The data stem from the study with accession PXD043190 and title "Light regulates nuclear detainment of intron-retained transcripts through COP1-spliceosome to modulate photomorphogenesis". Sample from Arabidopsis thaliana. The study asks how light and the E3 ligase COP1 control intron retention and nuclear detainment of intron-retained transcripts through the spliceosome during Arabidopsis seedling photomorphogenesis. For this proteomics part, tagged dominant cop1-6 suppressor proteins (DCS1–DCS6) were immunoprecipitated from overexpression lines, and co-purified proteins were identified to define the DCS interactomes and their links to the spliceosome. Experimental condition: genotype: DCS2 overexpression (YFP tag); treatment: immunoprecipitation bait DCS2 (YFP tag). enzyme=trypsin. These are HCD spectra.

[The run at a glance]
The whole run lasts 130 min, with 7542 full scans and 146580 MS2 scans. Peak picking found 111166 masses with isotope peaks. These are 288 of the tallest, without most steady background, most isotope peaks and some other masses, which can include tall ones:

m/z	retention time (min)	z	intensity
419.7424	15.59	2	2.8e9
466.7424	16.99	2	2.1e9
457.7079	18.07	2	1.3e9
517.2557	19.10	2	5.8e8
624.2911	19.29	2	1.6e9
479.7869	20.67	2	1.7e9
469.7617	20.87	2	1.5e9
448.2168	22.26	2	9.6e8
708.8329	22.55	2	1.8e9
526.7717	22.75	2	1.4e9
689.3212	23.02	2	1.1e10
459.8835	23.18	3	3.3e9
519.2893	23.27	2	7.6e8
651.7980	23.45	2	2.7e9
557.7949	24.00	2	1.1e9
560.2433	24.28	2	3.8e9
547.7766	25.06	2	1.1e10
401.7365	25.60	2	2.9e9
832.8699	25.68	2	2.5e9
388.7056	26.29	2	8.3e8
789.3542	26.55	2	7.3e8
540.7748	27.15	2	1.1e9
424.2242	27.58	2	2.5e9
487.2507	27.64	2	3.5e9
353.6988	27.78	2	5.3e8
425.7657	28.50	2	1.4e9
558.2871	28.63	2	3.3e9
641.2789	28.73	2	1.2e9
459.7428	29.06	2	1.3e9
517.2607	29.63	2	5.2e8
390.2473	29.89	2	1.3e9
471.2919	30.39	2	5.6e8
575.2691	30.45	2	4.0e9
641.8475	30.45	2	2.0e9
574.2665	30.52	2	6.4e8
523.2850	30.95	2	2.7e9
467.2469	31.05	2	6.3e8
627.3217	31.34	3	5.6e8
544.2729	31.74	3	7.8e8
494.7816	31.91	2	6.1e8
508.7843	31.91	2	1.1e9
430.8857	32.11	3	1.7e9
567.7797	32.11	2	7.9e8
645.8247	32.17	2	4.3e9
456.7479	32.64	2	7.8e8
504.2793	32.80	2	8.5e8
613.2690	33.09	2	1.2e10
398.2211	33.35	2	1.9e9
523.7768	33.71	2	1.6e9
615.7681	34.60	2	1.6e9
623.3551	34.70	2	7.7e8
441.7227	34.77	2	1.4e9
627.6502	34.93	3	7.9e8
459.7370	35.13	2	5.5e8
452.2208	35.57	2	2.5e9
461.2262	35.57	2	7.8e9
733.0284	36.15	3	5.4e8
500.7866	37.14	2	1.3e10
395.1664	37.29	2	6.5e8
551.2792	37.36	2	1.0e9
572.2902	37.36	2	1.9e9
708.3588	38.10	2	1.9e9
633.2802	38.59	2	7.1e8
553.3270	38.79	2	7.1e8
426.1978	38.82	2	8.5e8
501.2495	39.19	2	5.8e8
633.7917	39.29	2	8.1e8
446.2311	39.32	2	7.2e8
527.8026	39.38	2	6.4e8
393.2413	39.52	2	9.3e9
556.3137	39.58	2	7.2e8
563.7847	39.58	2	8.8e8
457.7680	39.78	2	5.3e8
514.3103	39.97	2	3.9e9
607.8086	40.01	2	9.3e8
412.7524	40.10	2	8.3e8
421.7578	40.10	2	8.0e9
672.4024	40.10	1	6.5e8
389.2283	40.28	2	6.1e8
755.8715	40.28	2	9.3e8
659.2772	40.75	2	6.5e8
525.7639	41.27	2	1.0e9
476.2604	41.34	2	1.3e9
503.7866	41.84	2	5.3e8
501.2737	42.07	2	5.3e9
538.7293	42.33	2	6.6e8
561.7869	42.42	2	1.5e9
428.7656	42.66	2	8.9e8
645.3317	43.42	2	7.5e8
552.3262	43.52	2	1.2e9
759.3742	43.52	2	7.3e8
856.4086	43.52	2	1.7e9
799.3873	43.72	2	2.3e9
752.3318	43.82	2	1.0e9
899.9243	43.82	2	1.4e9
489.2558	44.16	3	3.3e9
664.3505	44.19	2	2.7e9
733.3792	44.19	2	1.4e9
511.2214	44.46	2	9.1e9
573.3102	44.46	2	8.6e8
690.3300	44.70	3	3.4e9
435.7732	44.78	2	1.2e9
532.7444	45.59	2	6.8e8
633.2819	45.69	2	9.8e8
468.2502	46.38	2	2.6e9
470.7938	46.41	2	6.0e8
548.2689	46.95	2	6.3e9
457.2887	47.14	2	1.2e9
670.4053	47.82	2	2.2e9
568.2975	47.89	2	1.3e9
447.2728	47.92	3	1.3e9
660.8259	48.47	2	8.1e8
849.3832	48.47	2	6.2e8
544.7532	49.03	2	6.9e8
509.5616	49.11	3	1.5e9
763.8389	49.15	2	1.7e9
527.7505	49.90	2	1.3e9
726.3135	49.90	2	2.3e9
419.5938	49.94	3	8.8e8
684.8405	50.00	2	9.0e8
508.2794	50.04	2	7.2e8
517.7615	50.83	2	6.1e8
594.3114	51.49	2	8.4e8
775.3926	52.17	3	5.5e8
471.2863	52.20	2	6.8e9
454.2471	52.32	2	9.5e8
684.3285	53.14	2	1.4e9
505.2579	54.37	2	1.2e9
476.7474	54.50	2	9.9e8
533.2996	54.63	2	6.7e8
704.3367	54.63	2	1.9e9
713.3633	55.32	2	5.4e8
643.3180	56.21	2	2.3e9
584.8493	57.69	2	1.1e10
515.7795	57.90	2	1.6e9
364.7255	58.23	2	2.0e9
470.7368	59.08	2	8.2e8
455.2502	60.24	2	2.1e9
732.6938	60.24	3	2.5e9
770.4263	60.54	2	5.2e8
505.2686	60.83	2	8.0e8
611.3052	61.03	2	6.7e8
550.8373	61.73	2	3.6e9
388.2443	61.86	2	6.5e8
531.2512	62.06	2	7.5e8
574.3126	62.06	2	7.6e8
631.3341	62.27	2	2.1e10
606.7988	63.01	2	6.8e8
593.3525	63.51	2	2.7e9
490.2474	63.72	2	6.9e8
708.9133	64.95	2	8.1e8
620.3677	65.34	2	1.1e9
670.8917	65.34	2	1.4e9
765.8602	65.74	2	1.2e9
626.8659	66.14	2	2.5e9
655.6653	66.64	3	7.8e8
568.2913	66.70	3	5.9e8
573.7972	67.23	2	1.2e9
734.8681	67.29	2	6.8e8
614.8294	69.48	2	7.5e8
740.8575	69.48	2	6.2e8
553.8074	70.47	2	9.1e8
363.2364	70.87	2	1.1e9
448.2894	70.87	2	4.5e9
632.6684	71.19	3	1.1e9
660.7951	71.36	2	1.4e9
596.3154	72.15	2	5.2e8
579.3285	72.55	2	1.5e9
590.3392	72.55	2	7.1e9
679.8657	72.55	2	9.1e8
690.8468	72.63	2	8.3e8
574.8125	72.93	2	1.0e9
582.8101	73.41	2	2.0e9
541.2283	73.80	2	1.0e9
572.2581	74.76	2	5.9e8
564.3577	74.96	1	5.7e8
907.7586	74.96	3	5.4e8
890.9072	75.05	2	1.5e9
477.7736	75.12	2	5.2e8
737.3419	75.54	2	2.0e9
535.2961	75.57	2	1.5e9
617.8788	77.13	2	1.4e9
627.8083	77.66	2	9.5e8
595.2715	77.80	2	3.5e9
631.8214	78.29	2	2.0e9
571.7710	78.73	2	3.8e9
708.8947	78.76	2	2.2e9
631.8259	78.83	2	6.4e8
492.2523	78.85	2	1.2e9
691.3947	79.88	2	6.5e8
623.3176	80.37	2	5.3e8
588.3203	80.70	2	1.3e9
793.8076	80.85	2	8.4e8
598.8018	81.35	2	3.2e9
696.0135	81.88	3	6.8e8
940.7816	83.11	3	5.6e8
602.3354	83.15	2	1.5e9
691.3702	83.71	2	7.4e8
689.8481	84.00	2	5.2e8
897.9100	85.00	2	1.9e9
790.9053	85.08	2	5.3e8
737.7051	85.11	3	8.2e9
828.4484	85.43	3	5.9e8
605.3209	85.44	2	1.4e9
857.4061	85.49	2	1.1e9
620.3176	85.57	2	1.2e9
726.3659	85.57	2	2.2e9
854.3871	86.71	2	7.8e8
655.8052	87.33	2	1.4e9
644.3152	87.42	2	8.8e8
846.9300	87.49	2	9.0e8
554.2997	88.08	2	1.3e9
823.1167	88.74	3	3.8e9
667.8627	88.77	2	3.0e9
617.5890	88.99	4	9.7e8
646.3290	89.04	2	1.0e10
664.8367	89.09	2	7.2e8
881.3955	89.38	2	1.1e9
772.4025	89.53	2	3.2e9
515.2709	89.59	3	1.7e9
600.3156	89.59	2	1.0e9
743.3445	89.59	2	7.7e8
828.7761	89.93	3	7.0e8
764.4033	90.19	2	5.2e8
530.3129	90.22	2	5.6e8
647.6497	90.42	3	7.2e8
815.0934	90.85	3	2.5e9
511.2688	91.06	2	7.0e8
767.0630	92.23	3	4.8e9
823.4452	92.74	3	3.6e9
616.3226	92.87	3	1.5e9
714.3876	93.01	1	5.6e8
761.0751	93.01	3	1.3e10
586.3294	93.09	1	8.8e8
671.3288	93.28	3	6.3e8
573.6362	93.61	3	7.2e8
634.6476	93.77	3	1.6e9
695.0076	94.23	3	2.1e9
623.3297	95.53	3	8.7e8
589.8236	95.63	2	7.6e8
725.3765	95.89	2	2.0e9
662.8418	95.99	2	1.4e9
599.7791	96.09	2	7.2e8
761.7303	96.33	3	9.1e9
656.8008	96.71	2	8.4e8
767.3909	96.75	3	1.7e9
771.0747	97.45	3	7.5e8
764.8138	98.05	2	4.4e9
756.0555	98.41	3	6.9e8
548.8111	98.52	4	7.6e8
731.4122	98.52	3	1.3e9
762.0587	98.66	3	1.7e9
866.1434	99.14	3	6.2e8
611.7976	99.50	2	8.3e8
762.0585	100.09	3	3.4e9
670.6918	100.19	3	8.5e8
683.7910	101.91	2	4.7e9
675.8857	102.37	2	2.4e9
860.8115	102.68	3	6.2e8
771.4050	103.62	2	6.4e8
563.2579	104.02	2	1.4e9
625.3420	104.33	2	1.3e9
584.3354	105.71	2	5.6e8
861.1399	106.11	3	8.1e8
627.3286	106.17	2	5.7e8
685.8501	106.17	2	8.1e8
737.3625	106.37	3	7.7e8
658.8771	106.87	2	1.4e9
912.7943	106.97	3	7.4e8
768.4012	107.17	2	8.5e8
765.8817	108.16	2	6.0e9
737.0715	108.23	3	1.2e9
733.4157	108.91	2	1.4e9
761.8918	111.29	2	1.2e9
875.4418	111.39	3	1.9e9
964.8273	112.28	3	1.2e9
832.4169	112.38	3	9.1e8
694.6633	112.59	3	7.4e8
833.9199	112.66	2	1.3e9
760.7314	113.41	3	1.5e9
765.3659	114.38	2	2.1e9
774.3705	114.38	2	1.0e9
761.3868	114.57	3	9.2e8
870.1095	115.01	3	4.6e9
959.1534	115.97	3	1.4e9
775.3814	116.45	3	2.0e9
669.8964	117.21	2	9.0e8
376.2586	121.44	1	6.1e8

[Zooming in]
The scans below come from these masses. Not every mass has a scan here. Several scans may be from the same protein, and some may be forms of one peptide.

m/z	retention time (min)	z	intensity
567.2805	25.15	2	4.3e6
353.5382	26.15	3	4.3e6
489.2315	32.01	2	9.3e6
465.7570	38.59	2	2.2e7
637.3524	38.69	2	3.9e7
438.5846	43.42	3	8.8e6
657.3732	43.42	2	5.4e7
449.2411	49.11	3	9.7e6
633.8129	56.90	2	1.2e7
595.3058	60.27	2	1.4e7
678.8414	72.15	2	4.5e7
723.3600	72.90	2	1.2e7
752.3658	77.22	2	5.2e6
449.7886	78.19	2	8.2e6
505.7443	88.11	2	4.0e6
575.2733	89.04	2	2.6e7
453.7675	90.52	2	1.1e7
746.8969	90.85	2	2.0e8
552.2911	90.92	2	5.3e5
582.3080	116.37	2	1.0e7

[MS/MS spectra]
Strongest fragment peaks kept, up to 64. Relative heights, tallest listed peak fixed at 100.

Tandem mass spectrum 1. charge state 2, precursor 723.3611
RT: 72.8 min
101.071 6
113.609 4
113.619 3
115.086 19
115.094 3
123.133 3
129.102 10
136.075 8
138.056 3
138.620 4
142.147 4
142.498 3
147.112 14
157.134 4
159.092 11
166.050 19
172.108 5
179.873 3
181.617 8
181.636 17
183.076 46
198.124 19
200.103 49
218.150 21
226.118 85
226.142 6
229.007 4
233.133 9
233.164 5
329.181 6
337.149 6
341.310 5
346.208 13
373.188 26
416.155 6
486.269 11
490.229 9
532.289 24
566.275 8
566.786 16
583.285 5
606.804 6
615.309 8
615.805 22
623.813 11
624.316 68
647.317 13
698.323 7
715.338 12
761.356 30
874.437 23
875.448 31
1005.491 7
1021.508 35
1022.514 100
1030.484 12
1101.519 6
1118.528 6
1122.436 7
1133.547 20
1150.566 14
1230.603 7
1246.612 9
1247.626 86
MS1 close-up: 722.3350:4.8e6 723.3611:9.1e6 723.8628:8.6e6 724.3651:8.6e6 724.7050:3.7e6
Likeliest peptide: AQPQFLNDWQAK, confident
Peaks accounted for: 147.112 y1, 218.150 y2, 346.208 y3, 532.289 y4, 647.317 y5, 761.356 y6, 874.437 y7, 1021.508 y8, 1246.612 y10, 623.813 y10++, 200.103 b2, 129.102 y1-H2O, 329.181 y3-NH3, 183.076 b2-NH3, 172.108 a2, 373.188 int PQF, 416.155 int NDW, 486.269 int PQFL, 490.229 int FLND, 715.338 int PQFLND, 101.071 immonium Q, 159.092 immonium W

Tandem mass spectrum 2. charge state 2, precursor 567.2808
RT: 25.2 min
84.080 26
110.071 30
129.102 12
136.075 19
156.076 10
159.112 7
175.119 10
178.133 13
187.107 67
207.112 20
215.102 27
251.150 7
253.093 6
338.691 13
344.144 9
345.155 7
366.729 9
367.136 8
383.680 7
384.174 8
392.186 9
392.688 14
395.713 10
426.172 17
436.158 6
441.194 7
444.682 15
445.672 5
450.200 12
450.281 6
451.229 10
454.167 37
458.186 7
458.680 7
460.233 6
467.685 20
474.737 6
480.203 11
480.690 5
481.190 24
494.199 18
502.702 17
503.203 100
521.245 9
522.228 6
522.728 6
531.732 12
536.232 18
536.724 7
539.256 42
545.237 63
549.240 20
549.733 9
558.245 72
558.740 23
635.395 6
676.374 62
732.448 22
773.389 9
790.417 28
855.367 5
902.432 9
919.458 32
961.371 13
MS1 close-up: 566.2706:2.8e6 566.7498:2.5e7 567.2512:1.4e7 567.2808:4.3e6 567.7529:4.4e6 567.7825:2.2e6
Likeliest peptide: DVENPEFKR, confident
Peaks accounted for: 175.119 y1, 450.281 y3, 676.374 y5, 338.691 y5++, 790.417 y6, 395.713 y6++, 919.458 y7, 460.233 y7++, 215.102 b2, 344.144 b3, 458.186 b4, 773.389 y6-NH3, 902.432 y7-NH3, 451.229 y7-H2O++, 187.107 a2, 84.080 immonium K-NH3

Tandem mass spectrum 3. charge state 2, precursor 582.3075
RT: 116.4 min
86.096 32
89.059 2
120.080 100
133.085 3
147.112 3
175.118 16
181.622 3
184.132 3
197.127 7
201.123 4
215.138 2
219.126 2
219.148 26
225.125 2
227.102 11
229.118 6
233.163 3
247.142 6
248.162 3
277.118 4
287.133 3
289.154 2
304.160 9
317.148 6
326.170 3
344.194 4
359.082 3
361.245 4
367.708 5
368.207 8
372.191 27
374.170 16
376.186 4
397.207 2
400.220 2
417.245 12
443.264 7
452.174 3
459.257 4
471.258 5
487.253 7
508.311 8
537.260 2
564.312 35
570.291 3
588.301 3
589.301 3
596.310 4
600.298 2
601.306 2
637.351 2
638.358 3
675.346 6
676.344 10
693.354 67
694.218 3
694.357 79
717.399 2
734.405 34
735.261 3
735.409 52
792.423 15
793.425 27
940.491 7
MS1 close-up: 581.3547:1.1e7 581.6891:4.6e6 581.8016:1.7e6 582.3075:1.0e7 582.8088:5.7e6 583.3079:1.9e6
Likeliest peptide: (pyro)-QIFVEFLER, confident
Peaks accounted for: 175.118 y1, 304.160 y2, 417.245 y3, 564.312 y4, 693.354 y5, 792.423 y6, 225.125 b2, 372.191 b3, 471.258 b4, 600.298 b5, 287.133 y2-NH3, 400.220 y3-NH3, 675.346 y5-H2O, 197.127 a2, 344.194 a3, 443.264 a4, 201.123 int VE-CO, 219.148 int FV-CO, 229.118 int VE, 247.142 int FV, 277.118 int EF, 376.186 int FVE, 86.096 immonium L/I, 120.080 immonium F

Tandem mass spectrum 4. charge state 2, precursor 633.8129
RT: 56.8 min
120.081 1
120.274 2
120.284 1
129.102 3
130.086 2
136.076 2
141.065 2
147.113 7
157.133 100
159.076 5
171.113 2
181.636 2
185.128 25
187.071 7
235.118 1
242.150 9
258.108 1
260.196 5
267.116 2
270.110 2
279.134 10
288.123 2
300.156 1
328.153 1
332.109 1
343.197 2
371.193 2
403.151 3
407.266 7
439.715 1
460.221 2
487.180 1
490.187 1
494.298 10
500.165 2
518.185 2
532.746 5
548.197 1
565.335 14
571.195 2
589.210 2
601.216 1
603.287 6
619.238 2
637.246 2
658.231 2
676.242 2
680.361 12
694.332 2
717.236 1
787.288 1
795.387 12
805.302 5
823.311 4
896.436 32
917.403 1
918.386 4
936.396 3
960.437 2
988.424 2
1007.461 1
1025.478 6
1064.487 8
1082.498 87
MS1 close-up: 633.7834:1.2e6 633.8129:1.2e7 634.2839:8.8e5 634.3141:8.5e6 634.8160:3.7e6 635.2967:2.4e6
Likeliest peptide: AIGETDDASFIK, confident
Peaks accounted for: 147.113 y1, 260.196 y2, 407.266 y3, 494.298 y4, 565.335 y5, 680.361 y6, 795.387 y7, 896.436 y8, 1025.478 y9, 1082.498 y10, 185.128 b2, 242.150 b3, 371.193 b4, 129.102 y1-H2O, 130.086 y1-NH3, 439.715 y8-H2O++, 1007.461 y9-H2O, 1064.487 y10-H2O, 532.746 y10-H2O++, 157.133 a2, 343.197 a4, 141.065 int AS-H2O, 159.076 int AS, 171.113 int IG, 187.071 int GE, 300.156 int IGE, 332.109 int TDD, 120.081 immonium F

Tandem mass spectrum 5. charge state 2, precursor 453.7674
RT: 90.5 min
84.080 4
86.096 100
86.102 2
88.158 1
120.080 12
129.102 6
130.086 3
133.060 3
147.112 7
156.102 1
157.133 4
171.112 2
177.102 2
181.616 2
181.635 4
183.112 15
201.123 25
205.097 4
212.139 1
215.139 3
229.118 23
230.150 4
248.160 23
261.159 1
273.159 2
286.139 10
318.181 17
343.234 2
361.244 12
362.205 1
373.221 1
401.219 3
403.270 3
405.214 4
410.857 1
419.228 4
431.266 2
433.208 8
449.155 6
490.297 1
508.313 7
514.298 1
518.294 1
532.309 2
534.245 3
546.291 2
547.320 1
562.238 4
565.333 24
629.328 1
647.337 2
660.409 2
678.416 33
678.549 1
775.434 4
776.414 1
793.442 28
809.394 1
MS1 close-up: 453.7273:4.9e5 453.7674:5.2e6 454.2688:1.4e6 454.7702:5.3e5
Likeliest peptide: LDLGFLTK, confident
Peaks accounted for: 147.112 y1, 248.160 y2, 361.244 y3, 508.313 y4, 565.333 y5, 678.416 y6, 793.442 y7, 229.118 b2, 546.291 b5, 129.102 y1-H2O, 130.086 y1-NH3, 230.150 y2-H2O, 343.234 y3-H2O, 490.297 y4-H2O, 547.320 y5-H2O, 660.409 y6-H2O, 775.434 y7-H2O, 776.414 y7-NH3, 201.123 a2, 518.294 a5, 171.112 int LG, 177.102 int GF-CO, 205.097 int GF, 215.139 int LT, 261.159 int FL, 286.139 int DLG, 318.181 int LGF, 362.205 int FLT, 419.228 int GFLT, 431.266 int LGFL, 433.208 int DLGF, 84.080 immonium K-NH3, 86.096 immonium L/I, 120.080 immonium F

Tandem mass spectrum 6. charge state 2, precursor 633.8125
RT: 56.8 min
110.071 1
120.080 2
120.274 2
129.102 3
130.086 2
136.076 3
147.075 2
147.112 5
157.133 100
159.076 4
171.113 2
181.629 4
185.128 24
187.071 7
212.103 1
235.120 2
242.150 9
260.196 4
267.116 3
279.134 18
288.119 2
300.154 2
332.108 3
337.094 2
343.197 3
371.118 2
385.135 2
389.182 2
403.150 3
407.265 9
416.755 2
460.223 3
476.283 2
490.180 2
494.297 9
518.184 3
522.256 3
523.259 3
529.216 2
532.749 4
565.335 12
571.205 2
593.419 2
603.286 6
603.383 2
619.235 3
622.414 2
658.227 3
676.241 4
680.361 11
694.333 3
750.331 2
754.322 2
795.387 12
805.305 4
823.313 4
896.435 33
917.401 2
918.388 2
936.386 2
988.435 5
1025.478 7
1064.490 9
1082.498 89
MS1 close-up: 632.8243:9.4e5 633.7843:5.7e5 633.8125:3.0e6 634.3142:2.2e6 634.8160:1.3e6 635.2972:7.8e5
Same precursor as scan 4 and at about the same time. Recurring here: that scan's y3, y4, y5, y6, y7, y8, y9 and y10.
Likeliest peptide: AIGETDDASFIK, confident
Peaks accounted for: 147.112 y1, 260.196 y2, 407.265 y3, 494.297 y4, 565.335 y5, 680.361 y6, 795.387 y7, 896.435 y8, 1025.478 y9, 1082.498 y10, 185.128 b2, 242.150 b3, 129.102 y1-H2O, 130.086 y1-NH3, 476.283 y4-H2O, 1064.490 y10-H2O, 532.749 y10-H2O++, 157.133 a2, 159.076 int AS, 171.113 int IG, 187.071 int GE, 288.119 int GET, 300.154 int IGE, 332.108 int TDD, 120.080 immonium F

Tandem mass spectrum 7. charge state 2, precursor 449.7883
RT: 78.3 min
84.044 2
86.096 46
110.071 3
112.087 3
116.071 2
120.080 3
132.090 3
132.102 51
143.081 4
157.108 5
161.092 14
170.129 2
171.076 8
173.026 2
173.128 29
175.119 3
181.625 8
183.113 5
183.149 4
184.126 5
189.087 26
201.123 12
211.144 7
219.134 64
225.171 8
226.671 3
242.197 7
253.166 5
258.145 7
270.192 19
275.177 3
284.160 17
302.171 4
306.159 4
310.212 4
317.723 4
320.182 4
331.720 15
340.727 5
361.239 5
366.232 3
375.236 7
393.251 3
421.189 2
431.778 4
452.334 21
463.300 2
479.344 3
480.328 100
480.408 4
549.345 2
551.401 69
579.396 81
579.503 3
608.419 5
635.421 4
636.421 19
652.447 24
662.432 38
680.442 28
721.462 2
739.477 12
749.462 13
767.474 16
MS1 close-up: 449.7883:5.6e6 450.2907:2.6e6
Likeliest peptide: RIPLVTSL, confident
Peaks accounted for: 132.102 y1, 219.134 y2, 320.182 y3, 270.192 b2, 480.328 b4, 579.396 b5, 680.442 b6, 340.727 b6++, 767.474 b7, 201.123 y2-H2O, 302.171 y3-H2O, 253.166 b2-NH3, 463.300 b4-NH3, 662.432 b6-H2O, 331.720 b6-H2O++, 749.462 b7-H2O, 375.236 b7-H2O++, 242.197 a2, 452.334 a4, 551.401 a5, 652.447 a6, 739.477 a7, 161.092 int TS-CO, 171.076 int TS-H2O, 183.149 int IP-CO, 189.087 int TS, 211.144 int IP, 310.212 int PLV, 86.096 immonium L/I, 112.087 immonium R-NH3

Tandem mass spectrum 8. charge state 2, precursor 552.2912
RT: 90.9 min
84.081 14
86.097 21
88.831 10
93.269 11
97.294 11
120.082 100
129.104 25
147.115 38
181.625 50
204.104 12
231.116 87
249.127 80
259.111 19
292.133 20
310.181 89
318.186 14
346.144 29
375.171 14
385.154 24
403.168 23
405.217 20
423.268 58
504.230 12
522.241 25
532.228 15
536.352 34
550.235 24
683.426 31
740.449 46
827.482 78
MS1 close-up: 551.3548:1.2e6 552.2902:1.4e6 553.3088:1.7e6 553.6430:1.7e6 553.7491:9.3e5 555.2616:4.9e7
Likeliest peptide: EFSGFLLYK, confident
Peaks accounted for: 147.115 y1, 310.181 y2, 423.268 y3, 536.352 y4, 683.426 y5, 740.449 y6, 827.482 y7, 129.104 y1-H2O, 259.111 b2-H2O, 346.144 b3-H2O, 403.168 b4-H2O, 550.235 b5-H2O, 249.127 a2, 292.133 int FSG, 318.186 int GFL, 84.081 immonium K-NH3, 86.097 immonium L/I, 120.082 immonium F

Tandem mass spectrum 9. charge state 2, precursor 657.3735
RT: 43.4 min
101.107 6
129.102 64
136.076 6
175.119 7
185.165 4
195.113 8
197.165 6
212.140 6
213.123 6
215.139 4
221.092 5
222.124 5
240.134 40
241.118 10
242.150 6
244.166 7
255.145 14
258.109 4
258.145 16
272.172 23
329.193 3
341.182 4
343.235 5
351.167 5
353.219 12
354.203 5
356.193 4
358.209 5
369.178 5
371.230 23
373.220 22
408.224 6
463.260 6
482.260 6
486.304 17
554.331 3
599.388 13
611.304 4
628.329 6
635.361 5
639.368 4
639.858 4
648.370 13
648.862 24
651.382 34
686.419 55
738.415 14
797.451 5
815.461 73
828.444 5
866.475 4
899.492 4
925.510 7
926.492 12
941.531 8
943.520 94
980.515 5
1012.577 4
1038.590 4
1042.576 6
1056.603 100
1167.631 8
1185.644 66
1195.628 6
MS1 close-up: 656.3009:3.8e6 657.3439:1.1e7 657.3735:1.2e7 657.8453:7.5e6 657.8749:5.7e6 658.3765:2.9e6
Likeliest peptide: KEIQESLLTPR, confident
Peaks accounted for: 175.119 y1, 272.172 y2, 373.220 y3, 486.304 y4, 599.388 y5, 686.419 y6, 815.461 y7, 943.520 y8, 1056.603 y9, 1185.644 y10, 258.145 b2, 371.230 b3, 628.329 b5, 828.444 b7, 941.531 b8, 1042.576 b9, 255.145 y2-NH3, 356.193 y3-NH3, 797.451 y7-H2O, 925.510 y8-H2O, 926.492 y8-NH3, 463.260 y8-H2O++, 1038.590 y9-H2O, 1167.631 y10-H2O, 240.134 b2-H2O, 241.118 b2-NH3, 353.219 b3-H2O, 354.203 b3-NH3, 482.260 b4-NH3, 611.304 b5-NH3, 101.107 a1, 343.235 a3, 648.370 prec-H2O++, 648.862 prec-NH3++, 215.139 int LT, 242.150 int IQ, 258.109 int QE
Probably co-isolated: YGLNQSPPVNPK, 2+, precursor 657.34. Ions: 221.092 b2, 244.166 y2, 358.209 y3, 554.331 y5, 651.382 y6, 738.415 y7, 866.475 y8, 980.515 y9

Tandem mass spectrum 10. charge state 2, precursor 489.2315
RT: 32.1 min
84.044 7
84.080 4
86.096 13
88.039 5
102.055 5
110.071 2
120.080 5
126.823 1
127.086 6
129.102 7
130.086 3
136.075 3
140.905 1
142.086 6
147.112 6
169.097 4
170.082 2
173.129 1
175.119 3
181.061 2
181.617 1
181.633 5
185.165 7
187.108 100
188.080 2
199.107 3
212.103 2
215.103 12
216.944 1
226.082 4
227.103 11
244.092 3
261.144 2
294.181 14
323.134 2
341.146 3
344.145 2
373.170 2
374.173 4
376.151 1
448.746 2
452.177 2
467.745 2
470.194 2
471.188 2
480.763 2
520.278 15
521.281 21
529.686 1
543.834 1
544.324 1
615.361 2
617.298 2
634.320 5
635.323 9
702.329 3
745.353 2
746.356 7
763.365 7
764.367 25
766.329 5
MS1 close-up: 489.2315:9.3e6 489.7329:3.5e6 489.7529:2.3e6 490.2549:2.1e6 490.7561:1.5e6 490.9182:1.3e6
Against scan 2, the neutral mass is about 156.10 Da lighter. Shared peaks include scan 2's b2 and b3. Shifted by that mass: that scan's y3 to 294.181 (y2 here), y5 to 520.278 (y4 here), y6 to 634.320 (y5 here), y7 to 763.365 (y6 here).
Likeliest peptide: DVENPEFK, confident
Peaks accounted for: 147.112 y1, 294.181 y2, 520.278 y4, 634.320 y5, 763.365 y6, 215.103 b2, 344.145 b3, 129.102 y1-H2O, 130.086 y1-NH3, 617.298 y5-NH3, 745.353 y6-H2O, 88.039 a1, 187.108 a2, 199.107 int PE-CO, 212.103 int NP, 226.082 int EN-H2O, 227.103 int PE, 244.092 int EN, 323.134 int ENP-H2O, 341.146 int ENP, 374.173 int PEF, 84.044 immonium E-H2O, 84.080 immonium K-NH3, 102.055 immonium E, 120.080 immonium F

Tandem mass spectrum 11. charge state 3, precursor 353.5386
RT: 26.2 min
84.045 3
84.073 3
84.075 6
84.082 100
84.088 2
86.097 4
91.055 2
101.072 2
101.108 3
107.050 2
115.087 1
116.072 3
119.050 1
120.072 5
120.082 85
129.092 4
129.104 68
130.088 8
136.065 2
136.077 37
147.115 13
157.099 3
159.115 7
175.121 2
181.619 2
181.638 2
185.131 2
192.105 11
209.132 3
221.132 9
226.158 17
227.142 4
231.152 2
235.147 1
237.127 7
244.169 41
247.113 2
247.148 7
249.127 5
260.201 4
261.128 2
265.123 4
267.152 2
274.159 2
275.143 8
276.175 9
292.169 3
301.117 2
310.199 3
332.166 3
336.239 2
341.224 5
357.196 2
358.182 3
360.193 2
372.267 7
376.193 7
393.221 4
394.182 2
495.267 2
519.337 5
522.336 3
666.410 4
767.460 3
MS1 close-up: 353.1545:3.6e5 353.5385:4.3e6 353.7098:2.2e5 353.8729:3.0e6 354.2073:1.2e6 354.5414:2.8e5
Likeliest peptide: KYTFFKPK, confident
Peaks accounted for: 147.115 y1, 244.169 y2, 372.267 y3, 519.337 y4, 666.410 y5, 767.460 y6, 292.169 b2, 393.221 b3, 129.104 y1-H2O, 130.088 y1-NH3, 226.158 y2-H2O, 227.142 y2-NH3, 274.159 b2-H2O, 275.143 b2-NH3, 376.193 b3-NH3, 101.108 a1, 221.132 int TF-CO, 237.127 int YT-CO, 247.113 int YT-H2O, 249.127 int TF, 265.123 int YT, 276.175 int FK, 84.082 immonium K-NH3, 120.082 immonium F, 136.077 immonium Y

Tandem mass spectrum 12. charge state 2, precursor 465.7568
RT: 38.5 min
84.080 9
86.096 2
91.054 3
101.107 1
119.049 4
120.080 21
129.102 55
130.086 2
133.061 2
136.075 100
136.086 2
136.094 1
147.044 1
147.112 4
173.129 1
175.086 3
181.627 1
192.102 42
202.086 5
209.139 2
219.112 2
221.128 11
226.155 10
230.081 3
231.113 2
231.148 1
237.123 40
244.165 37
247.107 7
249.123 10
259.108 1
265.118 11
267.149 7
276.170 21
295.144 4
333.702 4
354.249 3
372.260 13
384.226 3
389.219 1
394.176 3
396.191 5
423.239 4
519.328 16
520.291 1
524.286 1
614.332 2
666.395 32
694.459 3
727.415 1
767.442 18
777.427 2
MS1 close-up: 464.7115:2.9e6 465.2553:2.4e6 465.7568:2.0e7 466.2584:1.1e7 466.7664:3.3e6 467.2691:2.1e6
Against scan 11, this peptide measures about 128.09 Da lighter. The peaks in common include scan 11's y1, y2, y3, y4, y5 and y6. Shifted by that mass: that scan's b3 to 265.118 (b2 here).
Likeliest peptide: YTFFKPK, confident
Peaks accounted for: 147.112 y1, 244.165 y2, 372.260 y3, 519.328 y4, 666.395 y5, 333.702 y5++, 767.442 y6, 384.226 y6++, 265.118 b2, 129.102 y1-H2O, 130.086 y1-NH3, 226.155 y2-H2O, 354.249 y3-H2O, 247.107 b2-H2O, 394.176 b3-H2O, 237.123 a2, 221.128 int TF-CO, 231.113 int TF-H2O, 249.123 int TF, 267.149 int FF-CO, 276.170 int FK, 295.144 int FF, 396.191 int TFF, 423.239 int FFK, 520.291 int FFKP, 524.286 int TFFK, 84.080 immonium K-NH3, 101.107 immonium K, 120.080 immonium F, 136.075 immonium Y

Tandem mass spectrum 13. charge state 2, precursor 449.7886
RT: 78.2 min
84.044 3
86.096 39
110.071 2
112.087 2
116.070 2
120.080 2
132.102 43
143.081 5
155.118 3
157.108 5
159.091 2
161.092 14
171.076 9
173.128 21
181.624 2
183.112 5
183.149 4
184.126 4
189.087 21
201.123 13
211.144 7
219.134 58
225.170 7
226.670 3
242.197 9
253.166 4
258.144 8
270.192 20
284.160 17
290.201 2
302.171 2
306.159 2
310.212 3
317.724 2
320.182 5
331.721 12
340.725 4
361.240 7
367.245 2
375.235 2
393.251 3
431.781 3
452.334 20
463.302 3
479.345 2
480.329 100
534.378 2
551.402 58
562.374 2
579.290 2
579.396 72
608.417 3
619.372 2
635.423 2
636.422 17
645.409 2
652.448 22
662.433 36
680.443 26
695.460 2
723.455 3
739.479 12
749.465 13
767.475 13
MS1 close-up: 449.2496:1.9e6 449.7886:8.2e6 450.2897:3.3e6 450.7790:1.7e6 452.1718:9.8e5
The same precursor as scan 7 and at about the same time. The peaks in common include scan 7's b4, b5, b6, b6++, b7, y1, y2 and y3.
Likeliest peptide: RIPLVTSL, confident
Peaks accounted for: 132.102 y1, 219.134 y2, 320.182 y3, 270.192 b2, 367.245 b3, 480.329 b4, 579.396 b5, 290.201 b5++, 680.443 b6, 340.725 b6++, 767.475 b7, 201.123 y2-H2O, 302.171 y3-H2O, 253.166 b2-NH3, 463.302 b4-NH3, 562.374 b5-NH3, 662.433 b6-H2O, 331.721 b6-H2O++, 749.465 b7-H2O, 375.235 b7-H2O++, 242.197 a2, 452.334 a4, 551.402 a5, 652.448 a6, 739.479 a7, 161.092 int TS-CO, 171.076 int TS-H2O, 183.149 int IP-CO, 189.087 int TS, 211.144 int IP, 310.212 int PLV, 86.096 immonium L/I, 112.087 immonium R-NH3

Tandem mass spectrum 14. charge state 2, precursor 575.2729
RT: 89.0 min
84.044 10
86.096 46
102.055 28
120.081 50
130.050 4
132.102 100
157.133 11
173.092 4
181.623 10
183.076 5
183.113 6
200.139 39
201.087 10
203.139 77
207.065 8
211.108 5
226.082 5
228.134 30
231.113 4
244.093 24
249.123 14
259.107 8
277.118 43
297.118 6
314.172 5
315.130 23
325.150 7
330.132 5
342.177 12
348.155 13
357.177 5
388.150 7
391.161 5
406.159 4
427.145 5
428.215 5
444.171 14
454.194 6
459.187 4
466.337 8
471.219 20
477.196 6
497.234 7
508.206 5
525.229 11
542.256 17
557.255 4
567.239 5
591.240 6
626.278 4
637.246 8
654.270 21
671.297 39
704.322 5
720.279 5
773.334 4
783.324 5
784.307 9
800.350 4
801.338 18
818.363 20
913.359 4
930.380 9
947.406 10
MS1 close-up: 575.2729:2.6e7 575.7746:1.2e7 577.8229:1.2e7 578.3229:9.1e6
Likeliest peptide: NLNEAEFEAL, confident
Peaks accounted for: 132.102 y1, 203.139 y2, 228.134 b2, 342.177 b3, 471.219 b4, 542.256 b5, 671.297 b6, 818.363 b7, 947.406 b8, 314.172 y3-H2O, 211.108 b2-NH3, 325.150 b3-NH3, 454.194 b4-NH3, 525.229 b5-NH3, 654.270 b6-NH3, 800.350 b7-H2O, 801.338 b7-NH3, 930.380 b8-NH3, 200.139 a2, 173.092 int EA-CO, 183.076 int EA-H2O, 201.087 int EA, 226.082 int NE-H2O, 244.093 int NE, 249.123 int EF-CO, 259.107 int EF-H2O, 277.118 int EF, 297.118 int NEA-H2O, 315.130 int NEA, 348.155 int AEF, 357.177 int LNE, 388.150 int EFE-H2O, 406.159 int EFE, 428.215 int LNEA, 444.171 int NEAE, 477.196 int EAEF, 84.044 immonium E-H2O, 86.096 immonium L/I, 102.055 immonium E, 120.081 immonium F

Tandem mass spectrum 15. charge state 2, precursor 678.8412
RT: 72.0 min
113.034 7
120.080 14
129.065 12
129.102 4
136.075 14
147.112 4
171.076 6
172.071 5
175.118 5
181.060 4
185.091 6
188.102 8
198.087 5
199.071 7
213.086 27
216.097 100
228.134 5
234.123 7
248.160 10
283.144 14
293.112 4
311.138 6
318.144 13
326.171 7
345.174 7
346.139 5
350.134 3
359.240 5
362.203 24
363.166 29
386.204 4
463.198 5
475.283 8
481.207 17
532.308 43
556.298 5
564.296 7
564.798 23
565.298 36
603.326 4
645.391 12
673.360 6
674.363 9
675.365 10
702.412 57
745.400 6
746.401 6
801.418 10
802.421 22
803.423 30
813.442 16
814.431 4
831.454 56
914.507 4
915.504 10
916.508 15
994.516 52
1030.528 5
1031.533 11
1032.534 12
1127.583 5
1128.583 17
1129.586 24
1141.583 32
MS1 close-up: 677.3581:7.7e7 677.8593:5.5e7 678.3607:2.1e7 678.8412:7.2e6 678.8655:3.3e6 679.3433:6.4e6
Likeliest peptide: TNFYEGIGLNTK, confident
Peaks accounted for: 147.112 y1, 248.160 y2, 362.203 y3, 475.283 y4, 532.308 y5, 645.391 y6, 702.412 y7, 831.454 y8, 994.516 y9, 1141.583 y10, 216.097 b2, 363.166 b3, 129.102 y1-H2O, 345.174 y3-NH3, 813.442 y8-H2O, 814.431 y8-NH3, 198.087 b2-H2O, 199.071 b2-NH3, 346.139 b3-NH3, 188.102 a2, 283.144 int FY-CO, 293.112 int YE, 311.138 int FY, 350.134 int YEG, 386.204 int GLNT, 120.080 immonium F, 136.075 immonium Y
Probably co-isolated: AGVPDLGAAQDLAR, 2+, precursor 677.36. Ions: 129.065 b2, 175.118 y1, 228.134 b3, 359.240 y3, 673.360 y6, 801.418 y8, 914.507 y9

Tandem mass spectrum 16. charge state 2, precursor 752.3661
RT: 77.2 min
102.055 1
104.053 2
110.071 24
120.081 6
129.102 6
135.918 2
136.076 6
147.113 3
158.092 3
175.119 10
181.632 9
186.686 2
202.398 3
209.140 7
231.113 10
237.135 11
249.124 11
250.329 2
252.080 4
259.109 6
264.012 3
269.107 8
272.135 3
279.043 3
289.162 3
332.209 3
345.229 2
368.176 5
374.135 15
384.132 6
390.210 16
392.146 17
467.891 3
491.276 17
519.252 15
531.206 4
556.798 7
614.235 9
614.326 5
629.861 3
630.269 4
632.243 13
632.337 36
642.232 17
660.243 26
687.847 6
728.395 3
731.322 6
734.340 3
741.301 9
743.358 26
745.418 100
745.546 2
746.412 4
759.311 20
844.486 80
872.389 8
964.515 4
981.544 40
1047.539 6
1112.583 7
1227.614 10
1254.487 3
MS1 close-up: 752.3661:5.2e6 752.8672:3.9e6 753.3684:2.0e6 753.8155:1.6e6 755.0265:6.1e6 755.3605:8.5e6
Likeliest peptide: EFDMHVIIETNR, confident
Peaks accounted for: 175.119 y1, 289.162 y2, 390.210 y3, 519.252 y4, 632.337 y5, 745.418 y6, 844.486 y7, 981.544 y8, 491.276 y8++, 1112.583 y9, 556.798 y9++, 1227.614 y10, 687.847 y11++, 392.146 b3, 660.243 b5, 759.311 b6, 872.389 b7, 158.092 y1-NH3, 272.135 y2-NH3, 614.326 y5-H2O, 728.395 y6-NH3, 964.515 y8-NH3, 259.109 b2-H2O, 374.135 b3-H2O, 642.232 b5-H2O, 741.301 b6-H2O, 102.055 a1, 249.124 a2, 731.322 a6, 743.358 prec-H2O++, 209.140 int HV-CO, 237.135 int HV, 269.107 int MH, 368.176 int MHV, 384.132 int DMH, 104.053 immonium M, 110.071 immonium H, 120.081 immonium F

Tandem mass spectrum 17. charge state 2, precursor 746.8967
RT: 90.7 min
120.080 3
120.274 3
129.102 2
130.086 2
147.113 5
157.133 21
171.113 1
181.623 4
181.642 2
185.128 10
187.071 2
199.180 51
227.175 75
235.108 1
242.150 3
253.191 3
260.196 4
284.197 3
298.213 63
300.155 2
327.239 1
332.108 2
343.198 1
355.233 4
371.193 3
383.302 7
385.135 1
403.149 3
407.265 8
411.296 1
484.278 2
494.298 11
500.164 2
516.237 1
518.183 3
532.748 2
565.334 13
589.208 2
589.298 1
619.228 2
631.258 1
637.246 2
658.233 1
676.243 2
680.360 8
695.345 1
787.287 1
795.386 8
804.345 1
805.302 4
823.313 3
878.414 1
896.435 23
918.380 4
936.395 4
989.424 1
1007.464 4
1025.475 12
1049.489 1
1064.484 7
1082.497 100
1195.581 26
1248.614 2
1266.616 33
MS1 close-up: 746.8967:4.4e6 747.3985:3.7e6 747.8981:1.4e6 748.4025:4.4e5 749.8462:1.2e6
Relative to scan 4, the neutral mass is about 226.17 Da heavier. The peaks in common include that scan's y3, y4, y5, y6, y7, y8, y9 and y10. Moved by the same mass: scan 4's b2 to 411.296 (b4 here).
Likeliest peptide: LLAIGETDDASFIK, confident
Peaks accounted for: 147.113 y1, 260.196 y2, 407.265 y3, 494.298 y4, 565.334 y5, 680.360 y6, 795.386 y7, 896.435 y8, 1025.475 y9, 1082.497 y10, 1195.581 y11, 1266.616 y12, 227.175 b2, 298.213 b3, 411.296 b4, 129.102 y1-H2O, 130.086 y1-NH3, 1007.464 y9-H2O, 1064.484 y10-H2O, 532.748 y10-H2O++, 1248.614 y12-H2O, 199.180 a2, 383.302 a4, 157.133 int LA-CO, 171.113 int IG, 185.128 int LA, 187.071 int GE, 235.108 int SF, 242.150 int AIG, 300.155 int IGE, 332.108 int TDD, 355.233 int LAIG, 371.193 int AIGE, 403.149 int GETD, 120.080 immonium F

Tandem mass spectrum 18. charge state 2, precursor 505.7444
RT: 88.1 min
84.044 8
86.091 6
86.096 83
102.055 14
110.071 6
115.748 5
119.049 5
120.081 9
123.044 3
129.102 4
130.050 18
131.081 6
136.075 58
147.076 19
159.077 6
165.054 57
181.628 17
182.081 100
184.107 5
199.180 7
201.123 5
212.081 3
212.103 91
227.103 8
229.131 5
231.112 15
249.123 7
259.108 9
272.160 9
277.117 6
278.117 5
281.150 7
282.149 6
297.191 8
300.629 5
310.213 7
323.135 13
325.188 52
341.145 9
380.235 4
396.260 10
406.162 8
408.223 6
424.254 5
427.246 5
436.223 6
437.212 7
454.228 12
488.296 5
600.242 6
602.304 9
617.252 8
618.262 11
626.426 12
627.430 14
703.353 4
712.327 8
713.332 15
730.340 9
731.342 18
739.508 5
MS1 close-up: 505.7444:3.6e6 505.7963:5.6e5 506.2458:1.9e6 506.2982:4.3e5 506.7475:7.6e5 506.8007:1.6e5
Likeliest peptide: EFEPNLVY, probable
Peaks accounted for: 182.081 y1, 281.150 y2, 277.117 b2, 406.162 b3, 617.252 b5, 730.340 b6, 259.108 b2-H2O, 712.327 b6-H2O, 102.055 a1, 249.123 a2, 323.135 int EPN-H2O, 325.188 int PNL, 341.145 int EPN, 424.254 int PNLV, 454.228 int EPNL, 84.044 immonium E-H2O, 86.096 immonium L/I, 120.081 immonium F, 136.075 immonium Y

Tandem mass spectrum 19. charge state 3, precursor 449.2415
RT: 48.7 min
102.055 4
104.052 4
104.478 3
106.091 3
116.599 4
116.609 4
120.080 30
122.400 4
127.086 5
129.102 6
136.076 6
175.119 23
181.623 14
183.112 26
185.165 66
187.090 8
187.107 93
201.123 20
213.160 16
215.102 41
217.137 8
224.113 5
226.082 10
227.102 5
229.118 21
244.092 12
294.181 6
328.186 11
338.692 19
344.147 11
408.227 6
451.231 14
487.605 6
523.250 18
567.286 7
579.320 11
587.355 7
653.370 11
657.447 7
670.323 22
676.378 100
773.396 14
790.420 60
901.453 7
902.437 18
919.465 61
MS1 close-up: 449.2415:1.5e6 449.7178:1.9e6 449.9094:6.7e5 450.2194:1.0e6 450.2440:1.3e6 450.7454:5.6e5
Against scan 2, this peptide measures about 212.16 Da heavier. Shared peaks include scan 2's y1, y5, y5++, y6 and y7.
Likeliest peptide: VLDVENPEFKR, confident
Peaks accounted for: 175.119 y1, 579.320 y4, 676.378 y5, 338.692 y5++, 790.420 y6, 919.465 y7, 567.286 y9++, 213.160 b2, 328.186 b3, 773.396 y6-NH3, 901.453 y7-H2O, 902.437 y7-NH3, 451.231 y7-H2O++, 185.165 a2, 187.107 int DV-CO, 201.123 int LD-CO, 215.102 int DV, 226.082 int EN-H2O, 227.102 int PE, 229.118 int LD, 244.092 int EN, 344.147 int DVE, 102.055 immonium E, 120.080 immonium F

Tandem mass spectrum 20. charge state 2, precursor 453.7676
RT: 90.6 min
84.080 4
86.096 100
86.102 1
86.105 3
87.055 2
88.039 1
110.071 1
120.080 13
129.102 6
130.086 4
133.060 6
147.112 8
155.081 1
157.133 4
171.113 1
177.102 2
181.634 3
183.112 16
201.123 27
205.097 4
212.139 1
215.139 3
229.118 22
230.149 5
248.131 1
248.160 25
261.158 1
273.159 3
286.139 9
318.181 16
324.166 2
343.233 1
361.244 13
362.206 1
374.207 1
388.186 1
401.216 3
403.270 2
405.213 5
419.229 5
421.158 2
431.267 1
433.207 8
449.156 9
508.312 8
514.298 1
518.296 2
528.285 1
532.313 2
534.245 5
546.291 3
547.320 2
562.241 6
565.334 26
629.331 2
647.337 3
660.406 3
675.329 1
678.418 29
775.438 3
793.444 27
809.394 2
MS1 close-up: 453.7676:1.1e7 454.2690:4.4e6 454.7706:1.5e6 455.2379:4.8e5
Same precursor as scan 5 and at about the same time. Shared peaks include scan 5's b5, y1, y2, y3, y4, y5, y6 and y7.
Likeliest peptide: LDLGFLTK, confident
Peaks accounted for: 147.112 y1, 248.160 y2, 361.244 y3, 508.312 y4, 565.334 y5, 678.418 y6, 793.444 y7, 229.118 b2, 546.291 b5, 129.102 y1-H2O, 130.086 y1-NH3, 230.149 y2-H2O, 343.233 y3-H2O, 547.320 y5-H2O, 660.406 y6-H2O, 775.438 y7-H2O, 528.285 b5-H2O, 201.123 a2, 518.296 a5, 171.113 int LG, 177.102 int GF-CO, 205.097 int GF, 215.139 int LT, 261.158 int FL, 286.139 int DLG, 318.181 int LGF, 362.206 int FLT, 419.229 int GFLT, 431.267 int LGFL, 433.207 int DLGF, 84.080 immonium K-NH3, 86.096 immonium L/I, 88.039 immonium D, 120.080 immonium F

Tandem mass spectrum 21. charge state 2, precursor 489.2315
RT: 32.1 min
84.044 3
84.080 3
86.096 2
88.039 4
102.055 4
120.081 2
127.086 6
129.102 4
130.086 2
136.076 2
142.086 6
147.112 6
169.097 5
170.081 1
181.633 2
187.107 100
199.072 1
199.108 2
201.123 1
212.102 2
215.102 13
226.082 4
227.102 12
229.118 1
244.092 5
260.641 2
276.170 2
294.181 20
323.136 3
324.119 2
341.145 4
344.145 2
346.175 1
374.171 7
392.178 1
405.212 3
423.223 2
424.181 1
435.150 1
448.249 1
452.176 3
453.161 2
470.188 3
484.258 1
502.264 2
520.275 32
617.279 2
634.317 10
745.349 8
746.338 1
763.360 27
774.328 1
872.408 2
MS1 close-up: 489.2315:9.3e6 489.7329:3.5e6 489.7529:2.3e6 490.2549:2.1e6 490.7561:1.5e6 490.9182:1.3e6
Same precursor as scan 10 and at about the same time. Shared peaks include scan 10's b2, b3, y1, y2, y4, y5 and y6.
Likeliest peptide: DVENPEFK, confident
Peaks accounted for: 147.112 y1, 294.181 y2, 423.223 y3, 520.275 y4, 260.641 y4++, 634.317 y5, 763.360 y6, 215.102 b2, 344.145 b3, 129.102 y1-H2O, 130.086 y1-NH3, 276.170 y2-H2O, 405.212 y3-H2O, 502.264 y4-H2O, 745.349 y6-H2O, 746.338 y6-NH3, 88.039 a1, 187.107 a2, 199.108 int PE-CO, 201.123 int VE-CO, 212.102 int NP, 226.082 int EN-H2O, 227.102 int PE, 229.118 int VE, 244.092 int EN, 323.136 int ENP-H2O, 341.145 int ENP, 374.171 int PEF, 470.188 int ENPE, 84.044 immonium E-H2O, 84.080 immonium K-NH3, 102.055 immonium E, 120.081 immonium F

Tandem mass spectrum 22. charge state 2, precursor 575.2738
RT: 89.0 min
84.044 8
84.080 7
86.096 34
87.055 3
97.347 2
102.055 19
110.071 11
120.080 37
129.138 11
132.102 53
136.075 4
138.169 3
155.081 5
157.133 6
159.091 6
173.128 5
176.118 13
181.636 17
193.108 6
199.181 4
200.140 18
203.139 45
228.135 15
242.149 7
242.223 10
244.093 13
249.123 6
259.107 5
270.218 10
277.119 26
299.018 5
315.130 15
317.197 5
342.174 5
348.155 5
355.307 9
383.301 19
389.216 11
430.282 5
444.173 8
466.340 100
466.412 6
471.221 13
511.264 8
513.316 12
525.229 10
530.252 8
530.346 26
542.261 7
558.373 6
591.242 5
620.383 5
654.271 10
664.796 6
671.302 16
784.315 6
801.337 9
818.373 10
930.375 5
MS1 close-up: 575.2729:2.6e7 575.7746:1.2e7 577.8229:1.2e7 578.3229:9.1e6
Same precursor as scan 14 and at about the same time. Shared peaks include that scan's b2, b3, b4, b5, b6, b7, y1 and y2.
Likeliest peptide: NLNEAEFEAL, confident
Peaks accounted for: 132.102 y1, 203.139 y2, 228.135 b2, 342.174 b3, 471.221 b4, 542.261 b5, 671.302 b6, 818.373 b7, 525.229 b5-NH3, 654.271 b6-NH3, 801.337 b7-NH3, 930.375 b8-NH3, 87.055 a1, 200.140 a2, 315.130 int NEA, 348.155 int AEF, 444.173 int NEAE, 84.044 immonium E-H2O, 86.096 immonium L/I, 102.055 immonium E, 120.080 immonium F

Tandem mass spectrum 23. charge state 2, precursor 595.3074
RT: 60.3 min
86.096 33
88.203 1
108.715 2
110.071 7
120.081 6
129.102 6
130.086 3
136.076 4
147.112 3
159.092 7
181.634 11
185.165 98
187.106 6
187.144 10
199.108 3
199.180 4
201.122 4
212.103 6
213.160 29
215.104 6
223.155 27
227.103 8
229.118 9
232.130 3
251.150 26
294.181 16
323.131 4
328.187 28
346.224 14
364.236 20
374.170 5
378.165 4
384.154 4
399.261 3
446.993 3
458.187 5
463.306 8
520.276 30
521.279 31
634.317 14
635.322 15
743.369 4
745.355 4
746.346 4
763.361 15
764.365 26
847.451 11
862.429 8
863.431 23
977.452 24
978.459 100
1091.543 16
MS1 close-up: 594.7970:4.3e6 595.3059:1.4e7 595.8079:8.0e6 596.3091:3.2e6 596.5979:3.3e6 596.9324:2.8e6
Compared with scan 19, the neutral mass is about 156.10 Da lighter. The peaks in common include scan 19's b2 and b3. Moved by the same mass: that scan's y5 to 520.276 (y4 here), y6 to 634.317 (y5 here), y7 to 763.361 (y6 here).
Likeliest peptide: VLDVENPEFK, confident
Peaks accounted for: 147.112 y1, 294.181 y2, 520.276 y4, 634.317 y5, 763.361 y6, 862.429 y7, 977.452 y8, 213.160 b2, 328.187 b3, 129.102 y1-H2O, 130.086 y1-NH3, 745.355 y6-H2O, 185.165 a2, 187.106 int DV-CO, 199.108 int PE-CO, 201.122 int LD-CO, 212.103 int NP, 215.104 int DV, 227.103 int PE, 229.118 int LD, 374.170 int PEF, 458.187 int DVEN, 86.096 immonium L/I, 120.081 immonium F

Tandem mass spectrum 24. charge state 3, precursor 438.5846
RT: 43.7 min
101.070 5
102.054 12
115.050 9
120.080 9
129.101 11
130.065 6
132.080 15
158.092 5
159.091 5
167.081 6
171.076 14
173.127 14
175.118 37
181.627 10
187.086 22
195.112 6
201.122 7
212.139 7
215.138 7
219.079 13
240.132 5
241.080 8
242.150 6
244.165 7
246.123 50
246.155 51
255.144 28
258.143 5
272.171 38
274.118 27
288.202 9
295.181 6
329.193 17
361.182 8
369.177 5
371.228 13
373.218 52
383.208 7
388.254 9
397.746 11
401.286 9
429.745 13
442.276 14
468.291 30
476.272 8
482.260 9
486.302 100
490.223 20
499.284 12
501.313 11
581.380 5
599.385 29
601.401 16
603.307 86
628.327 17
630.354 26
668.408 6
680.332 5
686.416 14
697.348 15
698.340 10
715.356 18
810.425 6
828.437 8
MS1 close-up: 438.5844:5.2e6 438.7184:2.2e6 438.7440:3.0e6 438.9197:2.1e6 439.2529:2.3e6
The same neutral mass as scan 9, at another charge and at about the same time. Shared peaks include that scan's b5, b7, y1, y2, y3, y4, y5 and y6.
Likeliest peptide: KEIQESLLTPR, confident
Peaks accounted for: 175.118 y1, 272.171 y2, 373.218 y3, 486.302 y4, 599.385 y5, 686.416 y6, 258.143 b2, 371.228 b3, 499.284 b4, 628.327 b5, 715.356 b6, 828.437 b7, 158.092 y1-NH3, 255.144 y2-NH3, 468.291 y4-H2O, 581.380 y5-H2O, 668.408 y6-H2O, 240.132 b2-H2O, 482.260 b4-NH3, 697.348 b6-H2O, 810.425 b7-H2O, 173.127 int SL-CO, 201.122 int SL, 215.138 int LT, 242.150 int IQ, 101.070 immonium Q, 102.054 immonium E

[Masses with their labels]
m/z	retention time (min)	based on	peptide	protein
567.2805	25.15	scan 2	DVENPEFKR	CRD1
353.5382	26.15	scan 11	KYTFFKPK	CRD1
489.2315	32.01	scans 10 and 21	DVENPEFK	CRD1
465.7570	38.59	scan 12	YTFFKPK	CRD1
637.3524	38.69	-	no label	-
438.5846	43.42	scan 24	KEIQESLLTPR	CRD1
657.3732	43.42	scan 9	KEIQESLLTPR	CRD1
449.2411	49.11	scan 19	VLDVENPEFKR	CRD1
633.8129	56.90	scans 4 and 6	AIGETDDASFIK	CRD1
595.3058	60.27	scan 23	VLDVENPEFK	CRD1
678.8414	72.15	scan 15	TNFYEGIGLNTK	CRD1
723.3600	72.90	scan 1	AQPQFLNDWQAK	CRD1
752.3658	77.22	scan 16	EFDMHVIIETNR	CRD1
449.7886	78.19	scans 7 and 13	RIPLVTSL	CRD1
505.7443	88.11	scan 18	EFEPNLVY	CRD1
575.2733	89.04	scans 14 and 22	NLNEAEFEAL	CRD1
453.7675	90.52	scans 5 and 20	LDLGFLTK	CRD1
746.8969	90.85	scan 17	LLAIGETDDASFIK	CRD1
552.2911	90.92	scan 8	EFSGFLLYK	CRD1
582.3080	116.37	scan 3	(pyro)-QIFVEFLER	CRD1

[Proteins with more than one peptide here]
- Scans 1, 2, 3, 4, 5, 6, 7, 8, 9, 10, 11, 12, 13, 14, 15, 16, 17, 18, 19, 20, 21, 22, 23 and 24: 18 peptides of Magnesium-protoporphyrin IX monomethyl ester [oxidative] cyclase, chloroplastic (CRD1, Q9M591). These scans cover residues 59-69, 89-98, 130-138, 143-151, 193-200, 203-210, 269-280, 302-325, 334-344, 356-369, 373-380 and 402-409 of its 409 residues.